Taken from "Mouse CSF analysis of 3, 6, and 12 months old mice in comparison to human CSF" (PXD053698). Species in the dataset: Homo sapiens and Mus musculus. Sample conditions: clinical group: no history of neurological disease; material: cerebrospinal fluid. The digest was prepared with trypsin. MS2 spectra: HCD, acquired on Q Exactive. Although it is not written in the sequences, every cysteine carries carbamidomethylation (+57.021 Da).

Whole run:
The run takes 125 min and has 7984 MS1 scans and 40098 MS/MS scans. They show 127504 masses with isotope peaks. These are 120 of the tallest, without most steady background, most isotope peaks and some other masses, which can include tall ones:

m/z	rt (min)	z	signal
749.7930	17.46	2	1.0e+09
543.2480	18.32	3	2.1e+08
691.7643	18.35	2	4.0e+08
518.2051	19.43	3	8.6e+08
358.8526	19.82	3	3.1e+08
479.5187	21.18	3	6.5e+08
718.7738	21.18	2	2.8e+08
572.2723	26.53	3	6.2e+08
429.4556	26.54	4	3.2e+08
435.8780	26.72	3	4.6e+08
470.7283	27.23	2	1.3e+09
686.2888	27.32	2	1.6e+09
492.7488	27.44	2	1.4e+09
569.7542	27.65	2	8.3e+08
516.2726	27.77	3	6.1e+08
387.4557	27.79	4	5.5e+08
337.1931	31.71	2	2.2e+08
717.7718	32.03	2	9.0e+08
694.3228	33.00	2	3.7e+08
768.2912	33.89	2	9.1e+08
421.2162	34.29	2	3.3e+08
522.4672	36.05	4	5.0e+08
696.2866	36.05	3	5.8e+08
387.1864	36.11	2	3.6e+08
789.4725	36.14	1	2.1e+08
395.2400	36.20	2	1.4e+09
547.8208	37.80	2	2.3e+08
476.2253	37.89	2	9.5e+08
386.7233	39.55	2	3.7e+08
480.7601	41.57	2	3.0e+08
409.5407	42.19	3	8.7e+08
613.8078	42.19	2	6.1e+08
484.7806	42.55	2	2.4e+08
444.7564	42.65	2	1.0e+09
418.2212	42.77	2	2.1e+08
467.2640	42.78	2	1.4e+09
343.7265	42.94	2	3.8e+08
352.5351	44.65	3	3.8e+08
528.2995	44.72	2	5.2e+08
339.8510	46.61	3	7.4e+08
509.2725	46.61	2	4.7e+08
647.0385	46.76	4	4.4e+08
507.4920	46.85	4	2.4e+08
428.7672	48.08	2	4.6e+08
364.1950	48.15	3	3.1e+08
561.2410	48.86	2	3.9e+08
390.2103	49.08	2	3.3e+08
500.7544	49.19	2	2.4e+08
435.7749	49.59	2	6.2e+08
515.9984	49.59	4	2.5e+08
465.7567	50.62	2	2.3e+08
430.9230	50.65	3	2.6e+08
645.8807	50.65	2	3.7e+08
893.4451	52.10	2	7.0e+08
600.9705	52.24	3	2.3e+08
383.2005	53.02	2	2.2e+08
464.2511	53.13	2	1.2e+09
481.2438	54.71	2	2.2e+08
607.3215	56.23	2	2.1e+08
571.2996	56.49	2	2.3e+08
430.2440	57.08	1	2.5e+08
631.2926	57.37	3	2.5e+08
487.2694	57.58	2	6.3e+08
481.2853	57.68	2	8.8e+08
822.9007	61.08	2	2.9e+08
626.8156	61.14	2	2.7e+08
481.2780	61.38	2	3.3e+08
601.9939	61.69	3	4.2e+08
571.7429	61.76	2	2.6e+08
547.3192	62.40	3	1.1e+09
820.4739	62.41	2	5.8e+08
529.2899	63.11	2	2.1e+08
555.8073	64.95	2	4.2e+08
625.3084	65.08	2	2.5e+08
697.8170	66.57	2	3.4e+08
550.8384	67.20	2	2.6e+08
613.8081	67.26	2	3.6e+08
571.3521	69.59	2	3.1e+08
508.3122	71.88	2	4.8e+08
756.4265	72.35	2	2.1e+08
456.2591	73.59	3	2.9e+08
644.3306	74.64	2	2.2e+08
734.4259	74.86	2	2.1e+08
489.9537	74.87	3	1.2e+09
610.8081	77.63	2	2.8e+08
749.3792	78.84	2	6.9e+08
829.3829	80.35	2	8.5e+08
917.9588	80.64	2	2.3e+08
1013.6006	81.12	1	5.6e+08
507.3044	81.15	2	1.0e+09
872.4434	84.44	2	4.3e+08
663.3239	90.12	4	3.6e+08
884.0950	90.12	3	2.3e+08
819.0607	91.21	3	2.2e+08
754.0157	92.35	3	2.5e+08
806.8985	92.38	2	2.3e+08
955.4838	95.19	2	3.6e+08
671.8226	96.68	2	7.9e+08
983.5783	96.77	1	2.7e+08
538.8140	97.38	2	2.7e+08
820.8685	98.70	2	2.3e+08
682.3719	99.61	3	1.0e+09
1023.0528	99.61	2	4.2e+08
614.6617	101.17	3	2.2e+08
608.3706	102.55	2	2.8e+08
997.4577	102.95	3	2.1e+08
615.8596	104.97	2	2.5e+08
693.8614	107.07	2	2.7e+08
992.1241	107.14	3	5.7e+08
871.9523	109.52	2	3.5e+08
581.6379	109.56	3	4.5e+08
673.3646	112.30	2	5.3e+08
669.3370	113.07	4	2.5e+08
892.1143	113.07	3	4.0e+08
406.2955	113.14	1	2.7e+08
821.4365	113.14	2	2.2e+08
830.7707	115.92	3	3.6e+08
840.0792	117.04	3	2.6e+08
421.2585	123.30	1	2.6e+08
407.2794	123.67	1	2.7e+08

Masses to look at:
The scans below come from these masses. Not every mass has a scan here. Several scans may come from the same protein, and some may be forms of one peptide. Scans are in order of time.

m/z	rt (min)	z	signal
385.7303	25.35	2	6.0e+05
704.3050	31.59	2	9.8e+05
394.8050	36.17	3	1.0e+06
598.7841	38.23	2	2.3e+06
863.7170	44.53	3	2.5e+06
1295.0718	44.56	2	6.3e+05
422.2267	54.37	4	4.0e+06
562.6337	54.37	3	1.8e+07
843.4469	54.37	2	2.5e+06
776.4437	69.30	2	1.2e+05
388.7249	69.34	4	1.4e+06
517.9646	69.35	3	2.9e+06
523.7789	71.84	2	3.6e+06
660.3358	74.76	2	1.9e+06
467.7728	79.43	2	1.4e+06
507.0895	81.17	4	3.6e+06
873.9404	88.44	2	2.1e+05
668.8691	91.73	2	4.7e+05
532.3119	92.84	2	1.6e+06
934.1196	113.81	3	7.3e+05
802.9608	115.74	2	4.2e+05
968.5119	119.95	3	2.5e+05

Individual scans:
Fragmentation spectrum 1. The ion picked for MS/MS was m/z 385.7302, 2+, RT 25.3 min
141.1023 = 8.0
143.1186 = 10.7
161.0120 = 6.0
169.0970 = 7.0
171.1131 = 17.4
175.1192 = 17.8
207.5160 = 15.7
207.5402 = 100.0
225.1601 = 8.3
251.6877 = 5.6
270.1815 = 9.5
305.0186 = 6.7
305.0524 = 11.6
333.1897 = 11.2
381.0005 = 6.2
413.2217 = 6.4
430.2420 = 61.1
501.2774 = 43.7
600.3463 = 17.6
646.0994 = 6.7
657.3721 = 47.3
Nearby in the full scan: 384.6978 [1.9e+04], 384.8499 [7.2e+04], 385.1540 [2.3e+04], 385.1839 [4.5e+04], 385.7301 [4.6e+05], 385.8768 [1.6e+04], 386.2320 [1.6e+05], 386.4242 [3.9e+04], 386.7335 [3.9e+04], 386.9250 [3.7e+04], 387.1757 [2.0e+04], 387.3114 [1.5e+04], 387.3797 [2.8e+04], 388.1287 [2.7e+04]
Assigned peaks: 175.1192 y1 | 501.2774 y4 | 600.3463 y5 | 657.3721 y6 | 171.1131 b2 | 270.1815 b3 | 143.1186 a2
Candidate: IGVTQPR 95%
Source protein: Probable ATP-dependent RNA helicase DHX40 (DHX40, Q8IX18)

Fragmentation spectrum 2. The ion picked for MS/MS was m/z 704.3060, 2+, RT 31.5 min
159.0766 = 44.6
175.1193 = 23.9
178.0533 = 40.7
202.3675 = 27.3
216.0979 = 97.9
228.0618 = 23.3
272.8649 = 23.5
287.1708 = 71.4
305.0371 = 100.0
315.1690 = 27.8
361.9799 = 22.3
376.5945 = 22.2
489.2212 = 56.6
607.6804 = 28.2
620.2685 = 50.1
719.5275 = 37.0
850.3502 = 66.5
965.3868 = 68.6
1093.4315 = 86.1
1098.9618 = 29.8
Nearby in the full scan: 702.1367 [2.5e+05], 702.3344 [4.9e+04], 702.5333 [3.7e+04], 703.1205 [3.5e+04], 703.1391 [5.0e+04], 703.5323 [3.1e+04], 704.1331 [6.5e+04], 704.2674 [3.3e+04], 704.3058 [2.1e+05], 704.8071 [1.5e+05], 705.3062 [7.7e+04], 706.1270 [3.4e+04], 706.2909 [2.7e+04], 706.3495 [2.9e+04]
Assigned peaks: 175.1193 y1 | 489.2212 y4 | 620.2685 y5 | 850.3502 y7 | 965.3868 y8 | 1093.4315 y9 | 159.0766 b2 | 216.0979 b3 | 315.1690 b4 | 287.1708 a4
Candidate: SAGVQDTEMGPCR 99%
Source protein: Insulin-like growth factor-binding protein 6 (IGFBP6, P24592)

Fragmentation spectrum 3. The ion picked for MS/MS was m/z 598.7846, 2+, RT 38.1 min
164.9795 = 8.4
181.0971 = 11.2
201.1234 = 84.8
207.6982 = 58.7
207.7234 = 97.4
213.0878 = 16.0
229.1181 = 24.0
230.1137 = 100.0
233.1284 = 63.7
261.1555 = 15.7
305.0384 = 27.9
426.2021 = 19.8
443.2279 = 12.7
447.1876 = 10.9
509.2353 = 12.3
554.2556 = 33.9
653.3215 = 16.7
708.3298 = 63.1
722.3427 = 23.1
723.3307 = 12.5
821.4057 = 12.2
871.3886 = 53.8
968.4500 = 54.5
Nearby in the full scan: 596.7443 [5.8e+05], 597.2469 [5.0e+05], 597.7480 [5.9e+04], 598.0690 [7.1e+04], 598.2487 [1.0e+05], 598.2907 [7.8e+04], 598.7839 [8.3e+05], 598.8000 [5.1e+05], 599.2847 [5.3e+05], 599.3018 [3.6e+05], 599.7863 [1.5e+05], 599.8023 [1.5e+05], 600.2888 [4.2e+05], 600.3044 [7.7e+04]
Assigned peaks: 261.1555 y2 | 708.3298 y6 | 871.3886 y7 | 968.4500 y8 | 229.1181 b2 | 201.1234 a2 | 447.1876 EPYG internal
Candidate: VEPYGENFNK 85%
Source protein: Apolipoprotein A-IV (APOA4, P06727)

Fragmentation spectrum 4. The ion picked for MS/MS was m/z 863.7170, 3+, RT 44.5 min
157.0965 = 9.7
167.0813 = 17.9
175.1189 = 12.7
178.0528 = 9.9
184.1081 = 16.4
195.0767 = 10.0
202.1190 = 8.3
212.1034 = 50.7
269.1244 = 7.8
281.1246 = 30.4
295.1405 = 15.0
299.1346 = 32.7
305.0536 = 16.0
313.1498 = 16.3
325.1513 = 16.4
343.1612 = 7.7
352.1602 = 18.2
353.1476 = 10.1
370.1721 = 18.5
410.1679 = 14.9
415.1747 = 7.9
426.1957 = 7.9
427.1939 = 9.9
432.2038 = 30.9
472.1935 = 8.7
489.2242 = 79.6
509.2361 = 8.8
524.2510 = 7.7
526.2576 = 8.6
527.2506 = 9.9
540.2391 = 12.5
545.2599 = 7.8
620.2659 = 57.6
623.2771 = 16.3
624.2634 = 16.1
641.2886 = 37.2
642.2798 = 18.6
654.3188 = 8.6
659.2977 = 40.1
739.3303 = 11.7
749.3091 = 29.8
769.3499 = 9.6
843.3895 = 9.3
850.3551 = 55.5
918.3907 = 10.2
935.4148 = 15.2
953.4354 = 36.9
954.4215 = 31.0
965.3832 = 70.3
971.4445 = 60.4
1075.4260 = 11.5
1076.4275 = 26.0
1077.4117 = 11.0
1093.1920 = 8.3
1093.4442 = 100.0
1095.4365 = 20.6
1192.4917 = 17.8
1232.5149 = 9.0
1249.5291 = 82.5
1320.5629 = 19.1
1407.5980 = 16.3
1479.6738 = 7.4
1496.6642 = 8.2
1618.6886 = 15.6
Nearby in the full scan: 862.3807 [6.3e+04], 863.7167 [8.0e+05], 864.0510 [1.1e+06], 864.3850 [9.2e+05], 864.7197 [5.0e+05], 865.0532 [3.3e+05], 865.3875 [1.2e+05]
Compared with scan 2, the neutral mass is about 1181.53 Da heavier. Recurring here: that scan's y1, y4, y5, y7, y8 and y9.
Assigned peaks: 175.1189 y1 | 432.2038 y3 | 489.2242 y4 | 620.2659 y5 | 749.3091 y6 | 850.3551 y7 | 965.3832 y8 | 1093.4442 y9 | 1249.5291 y11 | 1320.5629 y12 | 1407.5980 y13 | 1618.6886 y15 | 212.1034 b2 | 269.1244 b3 | 370.1721 b4 | 659.2977 b7 | 843.3895 b9 | 971.4445 b10 | 415.1747 y3-NH3 | 472.1935 y4-NH3 | 1075.4260 y9-H2O | 1232.5149 y11-NH3 | 195.0767 b2-NH3 | 352.1602 b4-H2O | 353.1476 b4-NH3 | 540.2391 b6-H2O | 641.2886 b7-H2O | 642.2798 b7-NH3 | 739.3303 b8-NH3 | 953.4354 b10-H2O | 954.4215 b10-NH3 | 1479.6738 b16-NH3 | 184.1081 a2 | 157.0965 GV internal | 281.1246 PNS-H2O internal | 295.1405 PSQ-H2O internal | 299.1346 PNS internal | 313.1498 PSQ internal | 343.1612 VQD internal | 427.1939 SQPN internal | 545.2599 PGTSTT internal
Candidate: NPGTSTTPSQPNSAGVQDTEMGPCR 99%
Source protein: Insulin-like growth factor-binding protein 6 (IGFBP6, P24592)

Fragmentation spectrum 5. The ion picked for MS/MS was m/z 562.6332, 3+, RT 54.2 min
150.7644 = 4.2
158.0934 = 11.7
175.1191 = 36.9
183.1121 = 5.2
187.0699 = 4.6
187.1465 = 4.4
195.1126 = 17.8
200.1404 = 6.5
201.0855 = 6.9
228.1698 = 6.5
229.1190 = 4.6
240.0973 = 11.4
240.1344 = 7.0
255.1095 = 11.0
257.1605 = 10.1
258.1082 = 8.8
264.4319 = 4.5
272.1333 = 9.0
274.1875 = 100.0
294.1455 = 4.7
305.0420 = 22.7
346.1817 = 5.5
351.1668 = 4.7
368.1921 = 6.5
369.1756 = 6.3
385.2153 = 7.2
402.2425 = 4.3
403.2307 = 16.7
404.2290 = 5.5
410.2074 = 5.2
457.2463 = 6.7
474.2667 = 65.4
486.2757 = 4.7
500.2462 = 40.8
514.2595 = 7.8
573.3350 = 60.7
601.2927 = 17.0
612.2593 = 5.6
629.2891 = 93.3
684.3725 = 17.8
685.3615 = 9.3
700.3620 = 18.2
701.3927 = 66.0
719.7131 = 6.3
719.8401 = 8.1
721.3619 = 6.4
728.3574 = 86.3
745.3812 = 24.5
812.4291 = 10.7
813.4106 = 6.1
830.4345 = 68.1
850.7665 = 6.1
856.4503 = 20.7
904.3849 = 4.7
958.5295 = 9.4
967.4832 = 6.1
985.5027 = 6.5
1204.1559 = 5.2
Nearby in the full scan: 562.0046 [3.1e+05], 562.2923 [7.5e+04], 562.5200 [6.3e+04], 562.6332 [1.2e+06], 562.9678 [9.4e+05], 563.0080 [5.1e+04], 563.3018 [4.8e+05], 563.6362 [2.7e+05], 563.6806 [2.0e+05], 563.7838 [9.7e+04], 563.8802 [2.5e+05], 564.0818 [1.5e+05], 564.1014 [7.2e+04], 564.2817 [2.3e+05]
Assigned peaks: 175.1191 y1 | 274.1875 y2 | 403.2307 y3 | 474.2667 y4 | 573.3350 y5 | 701.3927 y6 | 830.4345 y7 | 958.5295 y8 | 272.1333 b2 | 385.2153 b3 | 500.2462 b4 | 629.2891 b5 | 728.3574 b6 | 856.4503 b7 | 985.5027 b8 | 158.0934 y1-NH3 | 257.1605 y2-NH3 | 684.3725 y6-NH3 | 812.4291 y7-H2O | 813.4106 y7-NH3 | 255.1095 b2-NH3 | 368.1921 b3-NH3 | 612.2593 b5-NH3 | 967.4832 b8-H2O | 601.2927 a5 | 700.3620 a6 | 201.0855 AE internal | 228.1698 VK internal | 229.1190 LD internal | 240.0973 EQ-H2O internal | 258.1082 EQ internal | 514.2595 RLDE internal
Candidate: DRLDEVKEQVAEVR 99%
Source protein: Apolipoprotein E (APOE, P02649)

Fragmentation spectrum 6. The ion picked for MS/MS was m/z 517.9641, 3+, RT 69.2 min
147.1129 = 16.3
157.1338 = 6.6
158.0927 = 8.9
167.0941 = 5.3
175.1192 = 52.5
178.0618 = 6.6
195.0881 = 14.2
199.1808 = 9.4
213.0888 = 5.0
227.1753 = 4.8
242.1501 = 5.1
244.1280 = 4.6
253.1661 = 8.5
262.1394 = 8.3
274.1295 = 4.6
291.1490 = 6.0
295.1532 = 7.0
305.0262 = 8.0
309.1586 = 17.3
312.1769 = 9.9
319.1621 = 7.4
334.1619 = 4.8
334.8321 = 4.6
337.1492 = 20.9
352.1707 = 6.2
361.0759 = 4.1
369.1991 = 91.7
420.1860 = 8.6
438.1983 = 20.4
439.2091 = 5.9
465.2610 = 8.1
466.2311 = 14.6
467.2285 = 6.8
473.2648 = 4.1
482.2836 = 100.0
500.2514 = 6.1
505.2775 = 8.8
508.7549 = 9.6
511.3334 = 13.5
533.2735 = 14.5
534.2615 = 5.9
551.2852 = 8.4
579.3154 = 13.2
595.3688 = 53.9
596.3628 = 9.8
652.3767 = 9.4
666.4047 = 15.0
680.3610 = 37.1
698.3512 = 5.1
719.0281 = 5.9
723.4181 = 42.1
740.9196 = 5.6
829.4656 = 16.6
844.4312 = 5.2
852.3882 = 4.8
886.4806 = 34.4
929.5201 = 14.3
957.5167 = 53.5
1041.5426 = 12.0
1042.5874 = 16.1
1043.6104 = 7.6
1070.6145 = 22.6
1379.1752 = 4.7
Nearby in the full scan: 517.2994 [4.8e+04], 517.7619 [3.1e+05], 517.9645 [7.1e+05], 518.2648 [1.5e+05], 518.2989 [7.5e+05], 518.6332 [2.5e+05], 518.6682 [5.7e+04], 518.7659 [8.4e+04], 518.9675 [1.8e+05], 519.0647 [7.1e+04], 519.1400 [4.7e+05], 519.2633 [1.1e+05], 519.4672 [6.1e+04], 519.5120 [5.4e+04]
Assigned peaks: 175.1192 y1 | 312.1769 y2 | 369.1991 y3 | 482.2836 y4 | 595.3688 y5 | 666.4047 y6 | 829.4656 y7 | 1041.5426 y9 | 740.9196 y13^2 | 242.1501 b3 | 511.3334 b5 | 723.4181 b7 | 886.4806 b8 | 957.5167 b9 | 1070.6145 b10 | 158.0927 y1-NH3 | 295.1532 y2-NH3 | 352.1707 y3-NH3 | 465.2610 y4-NH3 | 929.5201 a9 | 167.0941 GH-CO internal | 195.0881 GH internal | 199.1808 LL-CO internal | 213.0888 PD internal | 227.1753 LL internal
Candidate: AGLLRPDYALLGHR 99%
Source protein: N-acetylmuramoyl-L-alanine amidase (PGLYRP2, Q96PD5)

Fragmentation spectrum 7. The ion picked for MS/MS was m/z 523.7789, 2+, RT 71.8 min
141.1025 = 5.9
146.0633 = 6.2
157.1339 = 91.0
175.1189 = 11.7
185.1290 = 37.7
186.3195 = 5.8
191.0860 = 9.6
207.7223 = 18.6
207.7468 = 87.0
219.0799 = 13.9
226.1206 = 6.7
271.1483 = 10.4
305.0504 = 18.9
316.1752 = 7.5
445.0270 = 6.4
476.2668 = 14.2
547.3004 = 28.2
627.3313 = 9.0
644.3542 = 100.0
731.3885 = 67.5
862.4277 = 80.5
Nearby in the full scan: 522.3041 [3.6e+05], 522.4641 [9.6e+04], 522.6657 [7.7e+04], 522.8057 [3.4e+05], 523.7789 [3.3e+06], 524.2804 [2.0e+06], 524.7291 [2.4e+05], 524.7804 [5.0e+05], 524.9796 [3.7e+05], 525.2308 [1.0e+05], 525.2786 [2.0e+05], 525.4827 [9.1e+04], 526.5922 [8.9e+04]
Assigned peaks: 175.1189 y1 | 476.2668 y4 | 547.3004 y5 | 644.3542 y6 | 731.3885 y7 | 862.4277 y8 | 185.1290 b2 | 627.3313 y6-NH3 | 157.1339 a2 | 191.0860 MS-CO internal | 219.0799 MS internal | 226.1206 PAG internal
Candidate: ALMSPAGMLR 99%
Source protein: ICOS ligand (ICOSLG, O75144)

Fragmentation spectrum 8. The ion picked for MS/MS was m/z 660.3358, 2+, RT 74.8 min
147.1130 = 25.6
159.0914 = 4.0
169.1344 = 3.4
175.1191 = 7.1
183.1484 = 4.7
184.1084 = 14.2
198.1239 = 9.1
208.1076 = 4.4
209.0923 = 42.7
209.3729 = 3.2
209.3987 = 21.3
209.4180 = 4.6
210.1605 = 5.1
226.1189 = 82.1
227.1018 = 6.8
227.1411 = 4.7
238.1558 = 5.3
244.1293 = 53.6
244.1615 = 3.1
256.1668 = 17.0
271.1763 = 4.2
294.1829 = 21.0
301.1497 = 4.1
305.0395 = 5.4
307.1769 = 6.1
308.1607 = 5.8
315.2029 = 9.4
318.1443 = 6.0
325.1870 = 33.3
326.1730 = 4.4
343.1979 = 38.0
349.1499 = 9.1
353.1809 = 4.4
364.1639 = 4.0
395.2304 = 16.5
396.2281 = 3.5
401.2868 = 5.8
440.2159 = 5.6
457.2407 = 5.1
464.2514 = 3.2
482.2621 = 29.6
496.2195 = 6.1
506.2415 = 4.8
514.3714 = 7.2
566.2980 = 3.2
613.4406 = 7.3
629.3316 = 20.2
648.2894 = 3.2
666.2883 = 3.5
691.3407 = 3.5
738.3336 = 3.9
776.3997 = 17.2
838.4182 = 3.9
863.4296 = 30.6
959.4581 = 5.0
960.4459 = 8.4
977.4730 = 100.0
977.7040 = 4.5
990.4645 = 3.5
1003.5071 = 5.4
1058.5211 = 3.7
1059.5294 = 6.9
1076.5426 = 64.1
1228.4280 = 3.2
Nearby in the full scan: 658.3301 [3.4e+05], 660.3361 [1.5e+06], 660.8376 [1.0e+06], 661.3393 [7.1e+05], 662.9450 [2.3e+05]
Assigned peaks: 147.1130 y1 | 294.1829 y2 | 395.2304 y3 | 482.2621 y4 | 629.3316 y5 | 776.3997 y6 | 863.4296 y7 | 977.4730 y8 | 1076.5426 y9 | 244.1293 b2 | 343.1979 b3 | 457.2407 b4 | 691.3407 b6 | 838.4182 b7 | 464.2514 y4-H2O | 959.4581 y8-H2O | 960.4459 y8-NH3 | 226.1189 b2-H2O | 227.1018 b2-NH3 | 325.1870 b3-H2O | 326.1730 b3-NH3 | 440.2159 b4-NH3 | 315.2029 a3 | 301.1497 VNS internal | 349.1499 NSF internal | 496.2195 NSFF internal
Candidate: DKVNSFFSTFK 99%
Source protein: Apolipoprotein A-IV (APOA4, P06727)

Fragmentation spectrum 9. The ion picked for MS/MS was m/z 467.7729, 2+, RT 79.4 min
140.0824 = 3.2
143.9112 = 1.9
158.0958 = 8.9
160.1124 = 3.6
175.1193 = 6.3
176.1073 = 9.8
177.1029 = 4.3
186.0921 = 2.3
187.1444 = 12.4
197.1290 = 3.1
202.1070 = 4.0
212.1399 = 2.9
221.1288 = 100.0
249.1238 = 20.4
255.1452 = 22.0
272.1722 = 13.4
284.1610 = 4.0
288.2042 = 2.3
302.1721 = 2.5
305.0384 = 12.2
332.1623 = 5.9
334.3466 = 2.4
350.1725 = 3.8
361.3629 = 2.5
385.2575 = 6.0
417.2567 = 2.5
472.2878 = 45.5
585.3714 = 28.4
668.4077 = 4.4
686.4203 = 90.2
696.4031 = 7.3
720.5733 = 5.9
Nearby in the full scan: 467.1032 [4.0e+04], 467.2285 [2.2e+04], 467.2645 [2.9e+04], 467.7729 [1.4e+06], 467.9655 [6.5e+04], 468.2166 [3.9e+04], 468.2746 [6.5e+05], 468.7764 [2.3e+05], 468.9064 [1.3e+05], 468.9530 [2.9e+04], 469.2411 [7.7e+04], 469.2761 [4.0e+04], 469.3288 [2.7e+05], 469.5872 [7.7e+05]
Assigned peaks: 175.1193 y1 | 272.1722 y2 | 385.2575 y3 | 472.2878 y4 | 585.3714 y5 | 686.4203 y6 | 249.1238 b2 | 350.1725 b3 | 255.1452 y2-NH3 | 668.4077 y6-H2O | 332.1623 b3-H2O | 221.1288 a2 | 284.1610 TLS-H2O internal | 302.1721 TLS internal
Candidate: TFTLSLPR 99%
Source protein: Macrophage colony-stimulating factor 1 receptor (CSF1R, P07333)

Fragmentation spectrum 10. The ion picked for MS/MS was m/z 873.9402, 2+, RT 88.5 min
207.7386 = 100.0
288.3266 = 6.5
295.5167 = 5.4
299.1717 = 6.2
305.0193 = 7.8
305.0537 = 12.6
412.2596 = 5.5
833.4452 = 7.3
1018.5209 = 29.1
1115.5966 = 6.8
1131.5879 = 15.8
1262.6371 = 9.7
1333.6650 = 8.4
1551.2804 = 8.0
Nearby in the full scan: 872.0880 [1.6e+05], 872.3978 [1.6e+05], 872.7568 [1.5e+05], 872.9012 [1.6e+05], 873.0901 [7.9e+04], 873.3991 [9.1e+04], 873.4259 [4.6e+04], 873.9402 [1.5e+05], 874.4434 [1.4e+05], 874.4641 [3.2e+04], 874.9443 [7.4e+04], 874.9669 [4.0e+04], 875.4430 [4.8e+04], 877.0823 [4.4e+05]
Assigned peaks: 833.4452 y7 | 1018.5209 y9 | 1131.5879 y10 | 1262.6371 y11 | 1333.6650 y12 | 299.1717 VQA internal
Candidate: GEVQAMLGQSTEELRV 90%
Source protein: Apolipoprotein E (APOE, P02649)

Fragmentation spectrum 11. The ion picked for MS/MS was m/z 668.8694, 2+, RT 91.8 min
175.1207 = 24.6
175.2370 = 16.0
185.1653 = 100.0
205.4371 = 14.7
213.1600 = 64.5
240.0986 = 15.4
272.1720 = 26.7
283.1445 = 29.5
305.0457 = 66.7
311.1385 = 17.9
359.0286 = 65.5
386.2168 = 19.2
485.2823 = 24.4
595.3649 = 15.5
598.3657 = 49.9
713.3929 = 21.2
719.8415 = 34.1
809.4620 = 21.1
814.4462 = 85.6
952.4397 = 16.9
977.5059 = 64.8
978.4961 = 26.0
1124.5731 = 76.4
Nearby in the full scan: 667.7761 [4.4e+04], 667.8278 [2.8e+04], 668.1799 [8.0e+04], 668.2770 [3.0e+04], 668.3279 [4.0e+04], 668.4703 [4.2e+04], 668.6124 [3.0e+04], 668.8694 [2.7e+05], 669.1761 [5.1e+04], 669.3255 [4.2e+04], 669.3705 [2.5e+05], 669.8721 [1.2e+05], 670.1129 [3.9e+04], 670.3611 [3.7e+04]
Assigned peaks: 175.1207 y1 | 272.1720 y2 | 386.2168 y3 | 485.2823 y4 | 598.3657 y5 | 713.3929 y6 | 814.4462 y7 | 977.5059 y8 | 1124.5731 y9 | 213.1600 b2 | 185.1653 a2 | 283.1445 FY-CO internal | 311.1385 FY internal
Candidate: VLFYTDLVNPR 99%
Source protein: Nidogen-2 (NID2, Q14112)

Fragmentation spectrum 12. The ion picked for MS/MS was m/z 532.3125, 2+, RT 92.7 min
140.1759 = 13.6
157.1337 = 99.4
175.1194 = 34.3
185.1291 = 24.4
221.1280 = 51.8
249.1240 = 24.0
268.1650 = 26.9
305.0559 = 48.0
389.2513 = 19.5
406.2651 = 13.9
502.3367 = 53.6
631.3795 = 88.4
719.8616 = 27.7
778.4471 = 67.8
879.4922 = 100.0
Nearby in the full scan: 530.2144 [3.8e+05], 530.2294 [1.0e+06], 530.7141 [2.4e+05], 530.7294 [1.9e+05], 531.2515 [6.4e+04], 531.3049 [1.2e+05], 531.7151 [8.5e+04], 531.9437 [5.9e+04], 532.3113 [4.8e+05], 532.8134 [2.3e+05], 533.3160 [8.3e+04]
Assigned peaks: 175.1194 y1 | 389.2513 y3 | 502.3367 y4 | 631.3795 y5 | 778.4471 y6 | 879.4922 y7 | 185.1291 b2 | 268.1650 b3-H2O | 157.1337 a2 | 221.1280 TF-CO internal | 249.1240 TF internal
Candidate: ALTFELTLR 99%
Source protein: Macrophage colony-stimulating factor 1 receptor (CSF1R, P07333)

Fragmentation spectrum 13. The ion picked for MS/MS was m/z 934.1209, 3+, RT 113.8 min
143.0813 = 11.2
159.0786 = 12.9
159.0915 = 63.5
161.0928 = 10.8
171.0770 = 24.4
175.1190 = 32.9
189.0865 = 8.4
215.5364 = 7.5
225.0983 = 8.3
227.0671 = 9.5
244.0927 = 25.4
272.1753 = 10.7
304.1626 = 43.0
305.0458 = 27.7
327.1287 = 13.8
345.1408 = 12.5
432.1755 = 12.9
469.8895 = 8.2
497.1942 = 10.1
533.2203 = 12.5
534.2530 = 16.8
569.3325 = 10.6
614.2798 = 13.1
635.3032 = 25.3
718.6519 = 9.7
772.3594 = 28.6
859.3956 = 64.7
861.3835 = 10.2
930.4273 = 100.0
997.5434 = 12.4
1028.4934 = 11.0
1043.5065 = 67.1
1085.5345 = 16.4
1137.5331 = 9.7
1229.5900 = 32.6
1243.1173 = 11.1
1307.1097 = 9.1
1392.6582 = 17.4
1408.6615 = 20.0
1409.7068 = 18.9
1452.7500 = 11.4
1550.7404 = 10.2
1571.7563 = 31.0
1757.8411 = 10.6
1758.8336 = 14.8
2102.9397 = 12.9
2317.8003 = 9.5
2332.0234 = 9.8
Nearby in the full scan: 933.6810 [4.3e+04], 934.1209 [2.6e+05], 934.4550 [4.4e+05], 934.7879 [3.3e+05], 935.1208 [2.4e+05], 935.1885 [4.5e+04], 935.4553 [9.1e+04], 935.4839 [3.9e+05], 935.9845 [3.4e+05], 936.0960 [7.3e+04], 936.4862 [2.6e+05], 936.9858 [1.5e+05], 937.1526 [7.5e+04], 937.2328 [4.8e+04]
Assigned peaks: none
Candidate: no peptide assigned

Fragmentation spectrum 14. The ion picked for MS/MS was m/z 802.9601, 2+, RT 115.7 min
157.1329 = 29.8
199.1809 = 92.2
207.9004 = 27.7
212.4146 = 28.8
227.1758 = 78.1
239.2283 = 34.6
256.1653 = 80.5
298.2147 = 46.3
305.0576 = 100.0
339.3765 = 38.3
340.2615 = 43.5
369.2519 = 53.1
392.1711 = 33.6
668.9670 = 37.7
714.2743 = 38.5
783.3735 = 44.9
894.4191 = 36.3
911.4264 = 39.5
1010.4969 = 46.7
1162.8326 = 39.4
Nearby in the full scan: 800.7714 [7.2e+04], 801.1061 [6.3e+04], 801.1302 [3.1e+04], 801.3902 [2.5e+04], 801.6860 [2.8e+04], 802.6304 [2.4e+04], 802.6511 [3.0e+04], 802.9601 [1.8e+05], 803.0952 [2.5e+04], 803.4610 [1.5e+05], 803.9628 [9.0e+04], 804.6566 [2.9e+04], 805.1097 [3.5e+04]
Assigned peaks: 783.3735 y6 | 911.4264 y7 | 1010.4969 y8 | 227.1758 b2 | 340.2615 b3 | 199.1809 a2 | 256.1653 LAA internal | 298.2147 LLA internal | 369.2519 LLAA internal
Candidate: LLLAALVQDYVQMK 90%
Source protein: Calcitonin (CALCA, P01258) (or a close relative)

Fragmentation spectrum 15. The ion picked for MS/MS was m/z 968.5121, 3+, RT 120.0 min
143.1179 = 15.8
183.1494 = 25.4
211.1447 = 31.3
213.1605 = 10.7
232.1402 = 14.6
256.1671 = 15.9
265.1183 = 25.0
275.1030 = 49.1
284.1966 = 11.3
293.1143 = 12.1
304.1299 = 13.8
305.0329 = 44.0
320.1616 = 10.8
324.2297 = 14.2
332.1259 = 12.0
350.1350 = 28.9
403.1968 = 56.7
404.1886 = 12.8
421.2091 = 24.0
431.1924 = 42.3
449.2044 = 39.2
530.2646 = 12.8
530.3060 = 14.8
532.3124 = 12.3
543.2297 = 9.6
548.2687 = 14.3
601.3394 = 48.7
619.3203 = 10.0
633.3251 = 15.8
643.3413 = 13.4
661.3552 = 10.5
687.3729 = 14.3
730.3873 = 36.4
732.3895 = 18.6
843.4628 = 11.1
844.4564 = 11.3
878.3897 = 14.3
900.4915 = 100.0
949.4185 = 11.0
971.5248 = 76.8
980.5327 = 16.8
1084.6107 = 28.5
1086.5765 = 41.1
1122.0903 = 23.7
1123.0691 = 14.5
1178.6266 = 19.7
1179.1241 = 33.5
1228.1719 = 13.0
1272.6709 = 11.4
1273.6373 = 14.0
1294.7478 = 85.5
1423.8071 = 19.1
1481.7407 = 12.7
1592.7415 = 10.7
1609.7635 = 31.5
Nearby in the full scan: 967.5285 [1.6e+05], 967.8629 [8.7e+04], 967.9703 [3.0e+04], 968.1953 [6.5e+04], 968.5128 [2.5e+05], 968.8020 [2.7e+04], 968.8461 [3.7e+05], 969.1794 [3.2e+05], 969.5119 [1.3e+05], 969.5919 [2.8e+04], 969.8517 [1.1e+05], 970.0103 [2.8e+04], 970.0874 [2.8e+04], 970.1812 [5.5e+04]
Assigned peaks: 232.1402 y2 | 530.3060 y5 | 601.3394 y6 | 730.3873 y7 | 843.4628 y8 | 900.4915 y9 | 971.5248 y10 | 1084.6107 y11 | 1294.7478 y13 | 1423.8071 y14 | 1086.5765 y22^2 | 1122.0903 y23^2 | 1178.6266 y24^2 | 1228.1719 y25^2 | 293.1143 b2 | 350.1350 b3 | 449.2044 b4 | 548.2687 b5 | 661.3552 b6 | 732.3895 b7 | 1609.7635 b16 | 275.1030 b2-H2O | 332.1259 b3-H2O | 431.1924 b4-H2O | 530.2646 b5-H2O | 643.3413 b6-H2O | 265.1183 a2 | 421.2091 a4 | 183.1494 PL-CO internal | 211.1447 PL internal | 213.1605 VL internal | 256.1671 GVV internal | 284.1966 VLA internal | 320.1616 YGV internal | 324.2297 PLL internal | 1179.1241 y24^2 isotope
Candidate: EYGVVLAPDGSTVAVEPLLAGLEAGLQGR with a sodium ion in place of a proton (+21.982 Da); the site is not settled 90%
Source protein: N-acetylmuramoyl-L-alanine amidase (PGLYRP2, Q96PD5)

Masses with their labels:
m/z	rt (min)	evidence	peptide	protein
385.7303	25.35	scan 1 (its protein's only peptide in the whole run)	IGVTQPR	DHX40 (rests on one peptide)
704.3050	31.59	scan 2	SAGVQDTEMGPCR	IGFBP6
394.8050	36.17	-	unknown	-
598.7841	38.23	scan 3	VEPYGENFNK	APOA4
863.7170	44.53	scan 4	NPGTSTTPSQPNSAGVQDTEMGPCR	IGFBP6
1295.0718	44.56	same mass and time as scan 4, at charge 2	NPGTSTTPSQPNSAGVQDTEMGPCR	IGFBP6
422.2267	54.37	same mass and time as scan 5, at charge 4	DRLDEVKEQVAEVR	APOE
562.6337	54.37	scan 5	DRLDEVKEQVAEVR	APOE
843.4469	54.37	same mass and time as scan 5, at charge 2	DRLDEVKEQVAEVR	APOE
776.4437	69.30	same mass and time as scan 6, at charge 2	AGLLRPDYALLGHR	PGLYRP2
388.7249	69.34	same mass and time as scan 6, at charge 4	AGLLRPDYALLGHR	PGLYRP2
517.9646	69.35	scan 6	AGLLRPDYALLGHR	PGLYRP2
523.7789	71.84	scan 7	ALMSPAGMLR	ICOSLG
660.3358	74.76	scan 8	DKVNSFFSTFK	APOA4
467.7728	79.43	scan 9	TFTLSLPR	CSF1R
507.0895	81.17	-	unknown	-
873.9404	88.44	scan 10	GEVQAMLGQSTEELRV	APOE
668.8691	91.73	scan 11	VLFYTDLVNPR	NID2
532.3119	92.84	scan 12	ALTFELTLR	CSF1R
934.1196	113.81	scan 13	unknown	-
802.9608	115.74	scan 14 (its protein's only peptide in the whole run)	LLLAALVQDYVQMK	CALCA (or a close relative) (rests on one peptide)
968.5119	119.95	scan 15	EYGVVLAPDGSTVAVEPLLAGLEAGLQGR plus a sodium ion in place of a proton (+21.982 Da), site not determined	PGLYRP2

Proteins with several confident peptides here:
- Scans 2 and 4: 2 peptides of Insulin-like growth factor-binding protein 6 (IGFBP6, P24592). These scans cover residues 140-164 of its 240 residues.
- Scans 3 and 8: 2 peptides of Apolipoprotein A-IV (APOA4, P06727). These scans cover residues 307-316 and 349-359 of its 396 residues.
- Scans 5 and 10: 2 peptides of Apolipoprotein E (APOE, P02649). These scans cover residues 138-153 and 245-258 of its 317 residues.
- Scans 6 and 15: 2 peptides of N-acetylmuramoyl-L-alanine amidase (PGLYRP2, Q96PD5). These scans cover residues 107-135 and 510-523 of its 576 residues.
- Scans 9 and 12: 2 peptides of Macrophage colony-stimulating factor 1 receptor (CSF1R, P07333). These scans cover residues 363-370 and 391-399 of its 972 residues.